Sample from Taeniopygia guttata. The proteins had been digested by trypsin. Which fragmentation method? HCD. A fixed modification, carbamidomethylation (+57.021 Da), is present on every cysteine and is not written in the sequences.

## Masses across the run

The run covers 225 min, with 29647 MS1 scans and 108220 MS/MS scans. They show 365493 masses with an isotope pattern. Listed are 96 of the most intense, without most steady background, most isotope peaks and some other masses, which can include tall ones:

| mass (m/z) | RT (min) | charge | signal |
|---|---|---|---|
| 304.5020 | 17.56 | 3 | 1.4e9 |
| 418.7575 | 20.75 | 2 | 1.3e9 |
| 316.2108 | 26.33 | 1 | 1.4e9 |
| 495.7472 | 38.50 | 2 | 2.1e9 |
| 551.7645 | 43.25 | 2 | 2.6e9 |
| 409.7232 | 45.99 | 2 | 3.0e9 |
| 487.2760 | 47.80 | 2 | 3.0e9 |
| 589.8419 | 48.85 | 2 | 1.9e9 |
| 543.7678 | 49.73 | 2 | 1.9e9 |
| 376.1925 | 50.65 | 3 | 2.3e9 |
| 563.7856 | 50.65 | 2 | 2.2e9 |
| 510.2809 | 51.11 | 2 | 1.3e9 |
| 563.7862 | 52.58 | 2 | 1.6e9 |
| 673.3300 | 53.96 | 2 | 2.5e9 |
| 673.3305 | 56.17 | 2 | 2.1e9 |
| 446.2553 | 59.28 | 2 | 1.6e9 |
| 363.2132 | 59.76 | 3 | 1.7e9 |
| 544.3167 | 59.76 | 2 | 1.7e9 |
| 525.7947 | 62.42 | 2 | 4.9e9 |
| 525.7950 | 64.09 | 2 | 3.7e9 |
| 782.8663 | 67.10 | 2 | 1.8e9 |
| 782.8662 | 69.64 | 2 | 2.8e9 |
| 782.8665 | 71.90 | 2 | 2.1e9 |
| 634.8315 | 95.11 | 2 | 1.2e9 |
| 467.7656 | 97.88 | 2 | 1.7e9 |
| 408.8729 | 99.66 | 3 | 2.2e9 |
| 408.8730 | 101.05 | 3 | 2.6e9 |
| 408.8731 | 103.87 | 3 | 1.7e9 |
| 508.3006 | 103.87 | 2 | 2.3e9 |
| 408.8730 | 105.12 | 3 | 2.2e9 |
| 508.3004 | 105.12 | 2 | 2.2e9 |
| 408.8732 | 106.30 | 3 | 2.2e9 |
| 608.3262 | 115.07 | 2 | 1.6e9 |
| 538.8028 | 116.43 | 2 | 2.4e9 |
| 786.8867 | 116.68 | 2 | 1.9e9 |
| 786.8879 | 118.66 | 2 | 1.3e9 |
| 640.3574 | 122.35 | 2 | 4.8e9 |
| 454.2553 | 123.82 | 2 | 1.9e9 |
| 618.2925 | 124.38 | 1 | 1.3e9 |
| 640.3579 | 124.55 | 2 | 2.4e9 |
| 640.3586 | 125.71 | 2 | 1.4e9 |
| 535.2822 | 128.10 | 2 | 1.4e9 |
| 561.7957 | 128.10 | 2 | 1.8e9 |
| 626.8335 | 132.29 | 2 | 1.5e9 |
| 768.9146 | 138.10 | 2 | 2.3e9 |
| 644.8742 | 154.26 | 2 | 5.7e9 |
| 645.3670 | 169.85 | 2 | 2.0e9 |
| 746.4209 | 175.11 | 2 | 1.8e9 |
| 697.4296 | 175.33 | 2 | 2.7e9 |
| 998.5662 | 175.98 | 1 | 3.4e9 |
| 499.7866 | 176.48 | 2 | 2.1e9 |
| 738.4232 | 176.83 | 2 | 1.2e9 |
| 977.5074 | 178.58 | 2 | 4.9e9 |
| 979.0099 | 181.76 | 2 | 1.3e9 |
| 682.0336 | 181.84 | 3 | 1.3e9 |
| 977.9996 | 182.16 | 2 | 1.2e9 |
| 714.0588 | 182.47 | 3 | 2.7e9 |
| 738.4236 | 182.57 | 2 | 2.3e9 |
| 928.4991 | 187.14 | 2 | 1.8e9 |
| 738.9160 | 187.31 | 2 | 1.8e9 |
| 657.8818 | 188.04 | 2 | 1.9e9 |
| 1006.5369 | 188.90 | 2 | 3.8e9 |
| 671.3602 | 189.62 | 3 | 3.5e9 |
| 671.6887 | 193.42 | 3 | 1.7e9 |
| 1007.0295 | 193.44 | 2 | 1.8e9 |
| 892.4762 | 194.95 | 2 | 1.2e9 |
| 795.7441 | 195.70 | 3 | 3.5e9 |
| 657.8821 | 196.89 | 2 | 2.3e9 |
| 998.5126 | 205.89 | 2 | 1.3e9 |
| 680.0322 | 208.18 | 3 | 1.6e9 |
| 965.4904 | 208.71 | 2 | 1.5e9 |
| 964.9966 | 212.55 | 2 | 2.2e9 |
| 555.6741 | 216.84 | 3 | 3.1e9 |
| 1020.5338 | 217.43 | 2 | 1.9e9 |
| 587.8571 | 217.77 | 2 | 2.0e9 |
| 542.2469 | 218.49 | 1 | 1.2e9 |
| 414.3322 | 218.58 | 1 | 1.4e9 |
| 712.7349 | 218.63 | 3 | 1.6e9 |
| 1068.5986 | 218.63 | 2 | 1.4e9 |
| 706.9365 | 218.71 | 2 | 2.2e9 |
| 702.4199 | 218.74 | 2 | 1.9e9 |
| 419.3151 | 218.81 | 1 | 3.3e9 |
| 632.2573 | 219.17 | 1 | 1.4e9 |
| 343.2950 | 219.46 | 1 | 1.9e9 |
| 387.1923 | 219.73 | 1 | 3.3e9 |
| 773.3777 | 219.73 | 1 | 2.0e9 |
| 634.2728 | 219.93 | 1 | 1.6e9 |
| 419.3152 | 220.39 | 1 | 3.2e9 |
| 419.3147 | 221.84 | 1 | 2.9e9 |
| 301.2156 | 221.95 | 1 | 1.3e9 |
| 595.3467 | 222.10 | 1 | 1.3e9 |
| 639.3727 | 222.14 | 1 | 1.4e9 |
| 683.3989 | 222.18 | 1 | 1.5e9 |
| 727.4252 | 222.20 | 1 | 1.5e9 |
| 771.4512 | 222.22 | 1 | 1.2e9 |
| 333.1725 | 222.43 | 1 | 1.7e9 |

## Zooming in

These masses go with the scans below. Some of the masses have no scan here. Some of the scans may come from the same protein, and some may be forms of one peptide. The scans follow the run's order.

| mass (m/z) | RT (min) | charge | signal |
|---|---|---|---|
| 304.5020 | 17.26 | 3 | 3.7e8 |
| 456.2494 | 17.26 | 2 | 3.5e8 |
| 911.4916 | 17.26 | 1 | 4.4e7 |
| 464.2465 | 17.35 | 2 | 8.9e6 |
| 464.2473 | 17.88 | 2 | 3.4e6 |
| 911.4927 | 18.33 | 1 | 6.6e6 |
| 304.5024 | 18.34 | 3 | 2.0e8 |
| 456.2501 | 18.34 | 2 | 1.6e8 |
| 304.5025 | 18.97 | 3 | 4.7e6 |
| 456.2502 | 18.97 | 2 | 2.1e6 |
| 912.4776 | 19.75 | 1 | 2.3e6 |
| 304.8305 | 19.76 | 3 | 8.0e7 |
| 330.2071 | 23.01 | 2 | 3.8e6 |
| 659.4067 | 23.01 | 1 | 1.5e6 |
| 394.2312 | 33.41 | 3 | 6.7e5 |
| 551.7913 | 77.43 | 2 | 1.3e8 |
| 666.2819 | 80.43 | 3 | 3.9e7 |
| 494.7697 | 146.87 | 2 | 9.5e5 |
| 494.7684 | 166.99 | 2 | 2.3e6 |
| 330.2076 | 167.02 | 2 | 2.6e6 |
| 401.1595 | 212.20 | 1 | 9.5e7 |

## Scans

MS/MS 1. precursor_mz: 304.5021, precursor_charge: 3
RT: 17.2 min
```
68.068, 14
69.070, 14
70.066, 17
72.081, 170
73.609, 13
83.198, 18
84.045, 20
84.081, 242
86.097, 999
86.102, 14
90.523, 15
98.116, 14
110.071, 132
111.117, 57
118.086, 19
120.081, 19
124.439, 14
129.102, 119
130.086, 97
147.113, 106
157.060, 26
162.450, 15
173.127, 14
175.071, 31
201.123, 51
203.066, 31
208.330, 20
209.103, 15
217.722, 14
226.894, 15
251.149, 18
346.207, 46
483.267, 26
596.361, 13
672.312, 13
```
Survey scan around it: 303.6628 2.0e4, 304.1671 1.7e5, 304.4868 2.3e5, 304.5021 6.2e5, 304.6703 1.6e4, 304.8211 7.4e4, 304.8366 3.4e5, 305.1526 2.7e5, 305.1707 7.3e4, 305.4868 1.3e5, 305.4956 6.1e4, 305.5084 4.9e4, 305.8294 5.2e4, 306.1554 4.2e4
Interpreted peaks:
147.11  y(1)+ +K
346.21  y(3)+ +AQ
483.27  y(4)+ +H
596.36  y(5)+ +L
201.12  b(2)+ +LS
129.10  y(1)-H2O+
130.09  y(1)-NH3+
173.13  a(2)+
175.07  internal SD-CO
203.07  internal SD
209.10  internal HA
251.15  internal LH
84.05  Q-NH3 immonium
84.08  K-NH3 immonium
86.10  L/I immonium
110.07  H immonium
Putative peptide: LSDLHAQK
Probability: 0.98
Source protein: Hemoglobin alpha, subunit A (HBAA, B5G3P7) (or a close relative)

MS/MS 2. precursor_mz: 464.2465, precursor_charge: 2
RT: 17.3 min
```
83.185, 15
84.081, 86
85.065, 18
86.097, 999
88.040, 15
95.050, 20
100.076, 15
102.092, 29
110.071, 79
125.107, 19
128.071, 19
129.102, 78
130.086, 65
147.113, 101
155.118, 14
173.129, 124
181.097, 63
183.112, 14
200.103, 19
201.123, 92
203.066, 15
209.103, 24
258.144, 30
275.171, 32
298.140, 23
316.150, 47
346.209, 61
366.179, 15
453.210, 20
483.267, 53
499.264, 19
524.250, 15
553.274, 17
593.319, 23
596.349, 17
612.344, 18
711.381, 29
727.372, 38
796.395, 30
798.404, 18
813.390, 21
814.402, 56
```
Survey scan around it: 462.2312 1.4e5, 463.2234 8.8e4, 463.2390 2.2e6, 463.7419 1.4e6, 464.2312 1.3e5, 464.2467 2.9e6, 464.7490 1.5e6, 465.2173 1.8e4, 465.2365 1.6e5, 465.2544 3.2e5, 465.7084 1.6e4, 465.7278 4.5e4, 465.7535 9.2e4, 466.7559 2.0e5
Against scan 1, the neutral mass is about 15.99 Da heavier. The peaks in common include scan 1's b(2)+, y(1)+ and y(3)+. Moved by the same mass: scan 1's y(4)+ to 499.26, y(5)+ to 612.34.
Interpreted peaks:
147.11  y(1)+ +K
275.17  y(2)+ +Q
346.21  y(3)+ +A
499.26  y(4)+ +H[+15.9949]
612.34  y(5)+ +L
727.37  y(6)+ +D
814.40  y(7)+ +S
201.12  b(2)+ +LS
316.15  b(3)+ +D
129.10  y(1)-H2O+
130.09  y(1)-NH3+
258.14  y(2)-NH3+
796.40  y(7)-H2O+
183.11  b(2)-H2O+
298.14  b(3)-H2O+
173.13  a(2)+
200.10  internal AQ
203.07  internal SD
453.21  internal DLH[+15.9949]A
84.08  K-NH3 immonium
86.10  L/I immonium
88.04  D immonium
110.07  H immonium
Putative peptide: LSDLH[+15.9949]AQK
Probability: 0.70
Lower-ranked matches: none of these (prob. 0.30)
Source protein: Hemoglobin alpha, subunit A (HBAA, B5G3P7) (or a close relative), if the peptide is right

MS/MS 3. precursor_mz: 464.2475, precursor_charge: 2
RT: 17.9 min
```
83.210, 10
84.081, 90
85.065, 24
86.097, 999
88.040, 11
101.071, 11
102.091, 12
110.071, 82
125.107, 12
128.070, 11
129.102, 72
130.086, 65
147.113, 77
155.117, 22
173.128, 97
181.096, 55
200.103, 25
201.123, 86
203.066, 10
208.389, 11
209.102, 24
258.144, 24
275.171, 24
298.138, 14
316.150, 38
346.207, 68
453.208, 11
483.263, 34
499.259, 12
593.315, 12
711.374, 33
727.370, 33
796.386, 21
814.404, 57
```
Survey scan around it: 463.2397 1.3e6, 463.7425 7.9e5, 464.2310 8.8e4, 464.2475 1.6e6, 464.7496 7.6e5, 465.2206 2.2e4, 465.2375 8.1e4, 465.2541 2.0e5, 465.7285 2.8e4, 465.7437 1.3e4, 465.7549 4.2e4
Against scan 1, this peptide measures about 16.00 Da heavier. Recurring here: scan 1's b(2)+, y(1)+ and y(3)+. Shifted by that mass: that scan's y(4)+ to 499.26.
Interpreted peaks:
147.11  y(1)+ +K
275.17  y(2)+ +Q
346.21  y(3)+ +A
499.26  y(4)+ +H[+15.9949]
727.37  y(6)+ +DL
814.40  y(7)+ +S
201.12  b(2)+ +LS
316.15  b(3)+ +D
129.10  y(1)-H2O+
130.09  y(1)-NH3+
258.14  y(2)-NH3+
796.39  y(7)-H2O+
298.14  b(3)-H2O+
173.13  a(2)+
200.10  internal AQ
203.07  internal SD
453.21  internal DLH[+15.9949]A
84.08  K-NH3 immonium
86.10  L/I immonium
88.04  D immonium
101.07  Q immonium
110.07  H immonium
Putative peptide: LSDLH[+15.9949]AQK
Probability: 0.75
Lower-ranked matches: none of these (prob. 0.25)
Source protein: Hemoglobin alpha, subunit A (HBAA, B5G3P7) (or a close relative), if the peptide is right

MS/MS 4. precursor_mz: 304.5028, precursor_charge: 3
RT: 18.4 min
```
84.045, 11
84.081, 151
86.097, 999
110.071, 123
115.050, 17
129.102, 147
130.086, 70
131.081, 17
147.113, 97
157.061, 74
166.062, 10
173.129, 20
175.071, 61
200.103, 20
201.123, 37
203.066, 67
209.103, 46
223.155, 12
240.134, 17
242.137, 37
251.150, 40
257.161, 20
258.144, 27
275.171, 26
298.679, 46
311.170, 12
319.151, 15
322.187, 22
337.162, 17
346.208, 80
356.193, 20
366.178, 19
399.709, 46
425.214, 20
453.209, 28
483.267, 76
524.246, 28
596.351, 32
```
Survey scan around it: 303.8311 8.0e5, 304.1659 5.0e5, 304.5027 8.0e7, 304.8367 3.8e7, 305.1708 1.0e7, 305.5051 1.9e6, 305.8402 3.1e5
Same precursor as scan 1. Shared peaks include scan 1's b(2)+, y(1)+, y(3)+, y(4)+ and y(5)+.
Interpreted peaks:
147.11  y(1)+ +K
275.17  y(2)+ +Q
346.21  y(3)+ +A
483.27  y(4)+ +H
242.14  y(4)++
596.35  y(5)+ +L
298.68  y(5)++
356.19  y(6)++ +D
399.71  y(7)++ +S
201.12  b(2)+ +LS
129.10  y(1)-H2O+
130.09  y(1)-NH3+
257.16  y(2)-H2O+
258.14  y(2)-NH3+
173.13  a(2)+
175.07  internal SD-CO
200.10  internal AQ
203.07  internal SD
209.10  internal HA
223.16  internal LH-CO
251.15  internal LH
322.19  internal LHA
337.16  internal HAQ
366.18  internal DLH
453.21  internal SDLH
84.05  Q-NH3 immonium
84.08  K-NH3 immonium
86.10  L/I immonium
110.07  H immonium
Putative peptide: LSDLHAQK
Probability: 0.99
Source protein: Hemoglobin alpha, subunit A (HBAA, B5G3P7) (or a close relative)

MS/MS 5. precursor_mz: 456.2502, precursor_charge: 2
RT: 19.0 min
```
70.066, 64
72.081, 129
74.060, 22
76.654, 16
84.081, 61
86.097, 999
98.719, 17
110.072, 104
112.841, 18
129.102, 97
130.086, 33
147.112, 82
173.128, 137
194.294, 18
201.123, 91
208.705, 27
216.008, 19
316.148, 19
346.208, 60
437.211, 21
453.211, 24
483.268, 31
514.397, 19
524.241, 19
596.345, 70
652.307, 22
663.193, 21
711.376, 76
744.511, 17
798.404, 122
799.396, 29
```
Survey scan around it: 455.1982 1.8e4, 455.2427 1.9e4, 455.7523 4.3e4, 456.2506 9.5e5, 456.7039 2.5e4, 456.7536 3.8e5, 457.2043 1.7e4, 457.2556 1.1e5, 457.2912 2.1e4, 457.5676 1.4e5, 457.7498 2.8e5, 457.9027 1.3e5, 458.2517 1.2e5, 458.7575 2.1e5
Same neutral mass as scan 4, in a different charge state. The peaks in common include scan 4's b(2)+, y(1)+, y(3)+, y(4)+ and y(5)+.
Interpreted peaks:
147.11  y(1)+ +K
346.21  y(3)+ +AQ
483.27  y(4)+ +H
596.35  y(5)+ +L
711.38  y(6)+ +D
798.40  y(7)+ +S
201.12  b(2)+ +LS
316.15  b(3)+ +D
129.10  y(1)-H2O+
130.09  y(1)-NH3+
173.13  a(2)+
437.21  internal DLHA
453.21  internal SDLH
84.08  K-NH3 immonium
86.10  L/I immonium
110.07  H immonium
Putative peptide: LSDLHAQK
Probability: 0.99
Source protein: Hemoglobin alpha, subunit A (HBAA, B5G3P7) (or a close relative)

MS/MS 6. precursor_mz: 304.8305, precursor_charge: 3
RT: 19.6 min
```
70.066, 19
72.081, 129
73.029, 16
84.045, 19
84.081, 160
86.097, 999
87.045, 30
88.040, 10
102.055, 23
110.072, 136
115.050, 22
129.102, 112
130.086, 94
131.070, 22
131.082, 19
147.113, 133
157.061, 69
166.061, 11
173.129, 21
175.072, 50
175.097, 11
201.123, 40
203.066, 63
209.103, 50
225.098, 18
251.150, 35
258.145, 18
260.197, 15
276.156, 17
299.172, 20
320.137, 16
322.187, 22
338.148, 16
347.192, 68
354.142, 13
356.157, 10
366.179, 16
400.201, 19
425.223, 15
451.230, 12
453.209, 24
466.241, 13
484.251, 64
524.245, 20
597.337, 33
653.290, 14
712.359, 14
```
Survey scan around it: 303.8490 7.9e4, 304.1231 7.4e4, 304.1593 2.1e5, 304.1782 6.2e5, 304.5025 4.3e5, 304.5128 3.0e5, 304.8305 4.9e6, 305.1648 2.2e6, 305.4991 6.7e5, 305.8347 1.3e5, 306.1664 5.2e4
Relative to scan 4, this peptide measures about 0.98 Da heavier. The peaks in common include scan 4's b(2)+ and y(1)+. Shifted by that mass, divided by the ion's charge: scan 4's y(2)+ to 276.16, y(3)+ to 347.19, y(4)+ to 484.25, y(5)+ to 597.34, y(5)++ to 299.17.
Interpreted peaks:
147.11  y(1)+ +K
276.16  y(2)+ +Q[+0.9840]
347.19  y(3)+ +A
484.25  y(4)+ +H
597.34  y(5)+ +L
299.17  y(5)++
712.36  y(6)+ +D
400.20  y(7)++ +S
201.12  b(2)+ +LS
129.10  y(1)-H2O+
130.09  y(1)-NH3+
258.15  y(2)-H2O+
466.24  y(4)-H2O+
173.13  a(2)+
175.07  internal SD-CO
203.07  internal SD
209.10  internal HA
251.15  internal LH
322.19  internal LHA
338.15  internal HAQ[+0.9840]
366.18  internal DLH
451.23  internal LHAQ[+0.9840]
453.21  internal SDLH
84.08  K-NH3 immonium
86.10  L/I immonium
88.04  D immonium
110.07  H immonium
Putative peptide: LSDLHAQ[+0.9840]K
Probability: 0.99
Source protein: Hemoglobin alpha, subunit A (HBAA, B5G3P7) (or a close relative)

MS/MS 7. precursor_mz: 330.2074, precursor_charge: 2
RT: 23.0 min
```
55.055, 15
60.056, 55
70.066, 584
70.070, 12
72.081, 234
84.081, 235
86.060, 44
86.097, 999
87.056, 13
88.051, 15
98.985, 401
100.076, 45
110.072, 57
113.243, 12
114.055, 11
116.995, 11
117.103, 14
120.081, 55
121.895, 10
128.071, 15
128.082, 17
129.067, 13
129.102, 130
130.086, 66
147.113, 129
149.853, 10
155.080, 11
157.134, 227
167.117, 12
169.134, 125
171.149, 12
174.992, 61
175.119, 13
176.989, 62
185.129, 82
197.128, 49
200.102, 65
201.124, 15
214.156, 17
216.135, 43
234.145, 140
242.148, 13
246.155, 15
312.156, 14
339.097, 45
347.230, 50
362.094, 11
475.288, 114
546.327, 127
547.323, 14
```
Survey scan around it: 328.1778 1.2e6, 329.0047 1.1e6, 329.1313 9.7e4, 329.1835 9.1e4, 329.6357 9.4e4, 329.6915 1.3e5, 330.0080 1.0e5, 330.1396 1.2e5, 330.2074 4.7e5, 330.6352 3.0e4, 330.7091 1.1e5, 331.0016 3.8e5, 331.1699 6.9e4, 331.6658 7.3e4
Interpreted peaks:
147.11  y(1)+ +K
234.15  y(2)+ +S
347.23  y(3)+ +L
475.29  y(5)+ +GA
546.33  y(6)+ +A
185.13  b(2)+ +LA
242.15  b(3)+ +G
129.10  y(1)-H2O+
130.09  y(1)-NH3+
216.14  y(2)-H2O+
201.12  y(4)-NH3++
167.12  b(2)-H2O+
157.13  a(2)+
214.16  a(3)+
129.07  internal AG
200.10  internal AGA
84.08  K-NH3 immonium
86.10  L/I immonium
Putative peptide: LAGALSK
Probability: 0.99
Source protein: Hemoglobin alpha, subunit A (HBAA, B5G3P7) (or a close relative)

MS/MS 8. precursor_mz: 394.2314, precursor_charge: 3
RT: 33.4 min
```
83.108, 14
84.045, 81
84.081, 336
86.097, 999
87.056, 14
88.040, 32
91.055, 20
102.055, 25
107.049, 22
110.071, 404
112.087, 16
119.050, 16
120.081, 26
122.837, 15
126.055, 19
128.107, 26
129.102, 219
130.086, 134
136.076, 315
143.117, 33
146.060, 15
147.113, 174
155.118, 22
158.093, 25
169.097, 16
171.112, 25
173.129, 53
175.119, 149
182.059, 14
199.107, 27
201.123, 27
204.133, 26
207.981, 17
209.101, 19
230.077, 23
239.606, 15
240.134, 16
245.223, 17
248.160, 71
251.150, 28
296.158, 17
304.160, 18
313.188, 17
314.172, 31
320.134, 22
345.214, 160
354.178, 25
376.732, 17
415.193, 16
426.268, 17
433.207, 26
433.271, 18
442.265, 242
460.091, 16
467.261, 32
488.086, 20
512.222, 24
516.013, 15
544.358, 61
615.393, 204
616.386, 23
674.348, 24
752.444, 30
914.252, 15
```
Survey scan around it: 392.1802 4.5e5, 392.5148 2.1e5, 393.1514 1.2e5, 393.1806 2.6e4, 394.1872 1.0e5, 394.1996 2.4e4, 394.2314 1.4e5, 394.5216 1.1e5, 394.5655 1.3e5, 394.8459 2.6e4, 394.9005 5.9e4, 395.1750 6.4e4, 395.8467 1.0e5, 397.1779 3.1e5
Against scan 4, the neutral mass is about 269.19 Da heavier. Recurring here: scan 4's b(2)+. Shifted by that mass, divided by the ion's charge: that scan's y(2)+ to 544.36 (y(4)+ here), y(3)+ to 615.39 (y(5)+ here), y(4)+ to 752.44 (y(6)+ here), y(4)++ to 376.73 (y(6)++ here), y(5)++ to 433.27 (y(7)++ here).
Interpreted peaks:
175.12  y(1)+ +R
544.36  y(4)+ +QKL
615.39  y(5)+ +A
752.44  y(6)+ +H
376.73  y(6)++
433.27  y(7)++ +L
201.12  b(2)+ +LS
158.09  y(1)-NH3+
173.13  a(2)+
209.10  internal HA
251.15  internal LH
84.05  Q-NH3 immonium
84.08  K-NH3 immonium
86.10  L/I immonium
88.04  D immonium
110.07  H immonium
112.09  R-NH3 immonium
Putative peptide: LSDLHAQKLR
Probability: 0.99
Source protein: Hemoglobin alpha, subunit A (HBAA, B5G3P7) (or a close relative)

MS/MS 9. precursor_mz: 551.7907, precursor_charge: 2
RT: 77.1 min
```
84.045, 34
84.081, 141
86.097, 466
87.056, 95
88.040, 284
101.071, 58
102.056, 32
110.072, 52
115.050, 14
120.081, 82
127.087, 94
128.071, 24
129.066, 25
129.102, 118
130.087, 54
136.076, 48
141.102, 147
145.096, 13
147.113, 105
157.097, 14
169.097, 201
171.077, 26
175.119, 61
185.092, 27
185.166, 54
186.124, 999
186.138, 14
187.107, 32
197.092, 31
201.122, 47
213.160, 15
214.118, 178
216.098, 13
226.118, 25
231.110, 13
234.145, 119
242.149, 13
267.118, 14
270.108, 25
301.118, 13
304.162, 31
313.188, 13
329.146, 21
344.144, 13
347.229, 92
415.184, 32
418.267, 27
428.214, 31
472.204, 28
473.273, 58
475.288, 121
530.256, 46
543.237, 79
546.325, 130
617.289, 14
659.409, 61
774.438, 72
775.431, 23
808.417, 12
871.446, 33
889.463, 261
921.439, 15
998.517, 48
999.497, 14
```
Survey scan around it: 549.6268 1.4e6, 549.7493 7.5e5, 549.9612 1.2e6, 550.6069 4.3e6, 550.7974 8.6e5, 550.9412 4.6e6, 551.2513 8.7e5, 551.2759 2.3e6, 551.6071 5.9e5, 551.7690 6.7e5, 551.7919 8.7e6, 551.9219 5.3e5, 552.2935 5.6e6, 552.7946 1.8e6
Relative to scan 7, this peptide measures about 443.17 Da heavier. Recurring here: scan 7's y(1)+, y(2)+, y(3)+, y(5)+ and y(6)+.
Interpreted peaks:
147.11  y(1)+ +K
234.15  y(2)+ +S
347.23  y(3)+ +L
418.27  y(4)+ +A
475.29  y(5)+ +G
546.33  y(6)+ +A
659.41  y(7)+ +L
774.44  y(8)+ +D
889.46  y(9)+ +D
214.12  b(2)+ +NV
329.15  b(3)+ +D
129.10  y(1)-H2O+
130.09  y(1)-NH3+
871.45  y(9)-H2O+
197.09  b(2)-NH3+
87.06  a(1)+
186.12  a(2)+
101.07  internal AG-CO
129.07  internal AG
201.12  internal LS
242.15  internal LAG
313.19  internal LAGA
344.14  internal DDL
415.18  internal DDLA
84.08  K-NH3 immonium
86.10  L/I immonium
88.04  D immonium
Putative peptide: NVDDLAGALSK
Probability: 0.99
Source protein: Hemoglobin alpha, subunit A (HBAA, B5G3P7) (or a close relative)

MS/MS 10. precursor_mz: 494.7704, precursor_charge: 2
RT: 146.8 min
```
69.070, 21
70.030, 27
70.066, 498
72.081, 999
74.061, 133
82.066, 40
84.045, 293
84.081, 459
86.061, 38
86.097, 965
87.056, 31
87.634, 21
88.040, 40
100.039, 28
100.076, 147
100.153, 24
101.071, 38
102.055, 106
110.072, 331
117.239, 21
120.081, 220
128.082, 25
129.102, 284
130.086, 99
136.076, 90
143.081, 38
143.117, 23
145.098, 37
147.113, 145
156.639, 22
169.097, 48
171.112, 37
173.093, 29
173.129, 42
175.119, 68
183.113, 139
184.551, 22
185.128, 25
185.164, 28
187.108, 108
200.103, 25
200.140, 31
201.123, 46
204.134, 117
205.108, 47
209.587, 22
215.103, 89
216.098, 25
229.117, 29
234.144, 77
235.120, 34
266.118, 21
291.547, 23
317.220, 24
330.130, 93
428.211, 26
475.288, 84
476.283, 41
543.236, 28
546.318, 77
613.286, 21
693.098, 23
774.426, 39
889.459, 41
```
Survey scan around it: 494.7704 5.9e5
Compared with scan 9, the neutral mass is about 114.04 Da lighter. Shared peaks include scan 9's y(1)+, y(2)+, y(5)+, y(6)+, y(8)+ and y(9)+. Shifted by that mass: that scan's b(3)+ to 215.10 (b(2)+ here).
Interpreted peaks:
147.11  y(1)+ +K
234.14  y(2)+ +S
475.29  y(5)+ +GAL
546.32  y(6)+ +A
774.43  y(8)+ +DL
889.46  y(9)+ +D
215.10  b(2)+ +VD
330.13  b(3)+ +D
129.10  y(1)-H2O+
130.09  y(1)-NH3+
187.11  a(2)+
173.13  internal LS-CO
183.11  internal LS-H2O
185.13  internal LA
200.10  internal AGA
201.12  internal LS
229.12  internal DL
72.08  V immonium
84.08  K-NH3 immonium
86.10  L/I immonium
88.04  D immonium
Putative peptide: VDDLAGALSK
Probability: 0.85
Lower-ranked matches: none of these (prob. 0.15)
Source protein: Hemoglobin alpha, subunit A (HBAA, B5G3P7) (or a close relative)

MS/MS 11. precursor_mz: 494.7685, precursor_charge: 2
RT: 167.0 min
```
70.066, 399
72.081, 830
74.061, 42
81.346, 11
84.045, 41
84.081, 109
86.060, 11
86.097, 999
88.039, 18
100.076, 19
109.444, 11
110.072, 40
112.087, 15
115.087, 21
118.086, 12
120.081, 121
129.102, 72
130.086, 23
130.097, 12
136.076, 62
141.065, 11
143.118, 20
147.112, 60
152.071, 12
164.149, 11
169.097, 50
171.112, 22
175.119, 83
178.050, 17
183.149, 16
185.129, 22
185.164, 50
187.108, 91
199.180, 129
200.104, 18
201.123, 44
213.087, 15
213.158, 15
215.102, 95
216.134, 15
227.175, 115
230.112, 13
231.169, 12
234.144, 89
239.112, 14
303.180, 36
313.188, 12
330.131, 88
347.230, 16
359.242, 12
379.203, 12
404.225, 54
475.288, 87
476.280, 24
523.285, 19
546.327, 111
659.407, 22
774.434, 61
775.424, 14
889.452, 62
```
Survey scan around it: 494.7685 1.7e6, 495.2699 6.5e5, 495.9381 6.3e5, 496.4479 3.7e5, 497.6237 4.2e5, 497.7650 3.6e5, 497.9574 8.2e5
The same precursor as scan 10, but 20 min later. Shared peaks include that scan's b(2)+, b(3)+, y(1)+, y(2)+, y(5)+, y(6)+, y(8)+ and y(9)+.
Interpreted peaks:
147.11  y(1)+ +K
234.14  y(2)+ +S
347.23  y(3)+ +L
475.29  y(5)+ +GA
546.33  y(6)+ +A
659.41  y(7)+ +L
774.43  y(8)+ +D
889.45  y(9)+ +D
215.10  b(2)+ +VD
330.13  b(3)+ +D
129.10  y(1)-H2O+
130.09  y(1)-NH3+
216.13  y(2)-H2O+
379.20  y(8)-NH3++
187.11  a(2)+
185.13  internal LA
200.10  internal AGA
201.12  internal LS
313.19  internal LAGA
72.08  V immonium
84.08  K-NH3 immonium
86.10  L/I immonium
88.04  D immonium
Putative peptide: VDDLAGALSK
Probability: 0.99
Source protein: Hemoglobin alpha, subunit A (HBAA, B5G3P7) (or a close relative)

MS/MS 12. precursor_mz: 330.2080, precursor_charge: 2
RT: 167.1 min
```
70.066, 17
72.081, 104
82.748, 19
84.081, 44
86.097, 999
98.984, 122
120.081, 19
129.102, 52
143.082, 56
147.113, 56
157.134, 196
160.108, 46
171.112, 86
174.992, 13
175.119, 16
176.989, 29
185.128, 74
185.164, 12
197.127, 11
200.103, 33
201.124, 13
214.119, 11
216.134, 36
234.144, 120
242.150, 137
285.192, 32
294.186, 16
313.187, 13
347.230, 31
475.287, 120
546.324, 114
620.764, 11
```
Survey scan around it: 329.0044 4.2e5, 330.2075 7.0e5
The same precursor as scan 7, but 144 min later. The peaks in common include that scan's b(2)+, b(3)+, y(1)+, y(2)+, y(3)+, y(5)+ and y(6)+.
Interpreted peaks:
147.11  y(1)+ +K
234.14  y(2)+ +S
347.23  y(3)+ +L
475.29  y(5)+ +GA
546.32  y(6)+ +A
185.13  b(2)+ +LA
242.15  b(3)+ +G
313.19  b(4)+ +A
129.10  y(1)-H2O+
216.13  y(2)-H2O+
201.12  y(4)-NH3++
157.13  a(2)+
285.19  a(4)+
200.10  internal AGA
84.08  K-NH3 immonium
86.10  L/I immonium
Putative peptide: LAGALSK
Probability: 0.99
Source protein: Hemoglobin alpha, subunit A (HBAA, B5G3P7) (or a close relative)

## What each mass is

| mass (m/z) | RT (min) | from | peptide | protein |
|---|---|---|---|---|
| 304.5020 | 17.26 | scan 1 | LSDLHAQK | HBAA (or a close relative) |
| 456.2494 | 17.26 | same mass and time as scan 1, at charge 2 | LSDLHAQK | HBAA (or a close relative) |
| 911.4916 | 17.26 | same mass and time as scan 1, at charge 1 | LSDLHAQK | HBAA (or a close relative) |
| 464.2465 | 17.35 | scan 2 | LSDLH[+15.9949]AQK (uncertain) | HBAA (or a close relative), if the peptide is right |
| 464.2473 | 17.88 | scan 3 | LSDLH[+15.9949]AQK (uncertain) | HBAA (or a close relative), if the peptide is right |
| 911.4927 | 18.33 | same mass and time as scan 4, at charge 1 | LSDLHAQK | HBAA (or a close relative) |
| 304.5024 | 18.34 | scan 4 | LSDLHAQK | HBAA (or a close relative) |
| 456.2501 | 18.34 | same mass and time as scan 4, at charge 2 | LSDLHAQK | HBAA (or a close relative) |
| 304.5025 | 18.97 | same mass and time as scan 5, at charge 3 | LSDLHAQK | HBAA (or a close relative) |
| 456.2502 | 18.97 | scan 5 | LSDLHAQK | HBAA (or a close relative) |
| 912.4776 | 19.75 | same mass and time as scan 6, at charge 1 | LSDLHAQ[+0.9840]K | HBAA (or a close relative) |
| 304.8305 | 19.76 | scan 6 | LSDLHAQ[+0.9840]K | HBAA (or a close relative) |
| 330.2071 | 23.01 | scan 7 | LAGALSK | HBAA (or a close relative) |
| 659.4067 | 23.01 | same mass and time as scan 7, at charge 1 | LAGALSK | HBAA (or a close relative) |
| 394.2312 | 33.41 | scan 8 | LSDLHAQKLR | HBAA (or a close relative) |
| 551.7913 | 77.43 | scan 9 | NVDDLAGALSK | HBAA (or a close relative) |
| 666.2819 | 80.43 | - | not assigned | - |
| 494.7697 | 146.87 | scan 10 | VDDLAGALSK | HBAA (or a close relative) |
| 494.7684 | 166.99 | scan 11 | VDDLAGALSK | HBAA (or a close relative) |
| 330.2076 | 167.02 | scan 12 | LAGALSK | HBAA (or a close relative) |
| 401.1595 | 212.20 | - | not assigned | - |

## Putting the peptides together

- Scans 1, 4, 5, 6, 7, 8, 9, 10, 11 and 12: 5 peptides of Hemoglobin alpha, subunit A (HBAA, B5G3P7). These scans cover residues 73-93 of its 142 residues. Scans 2 and 3 may belong here too.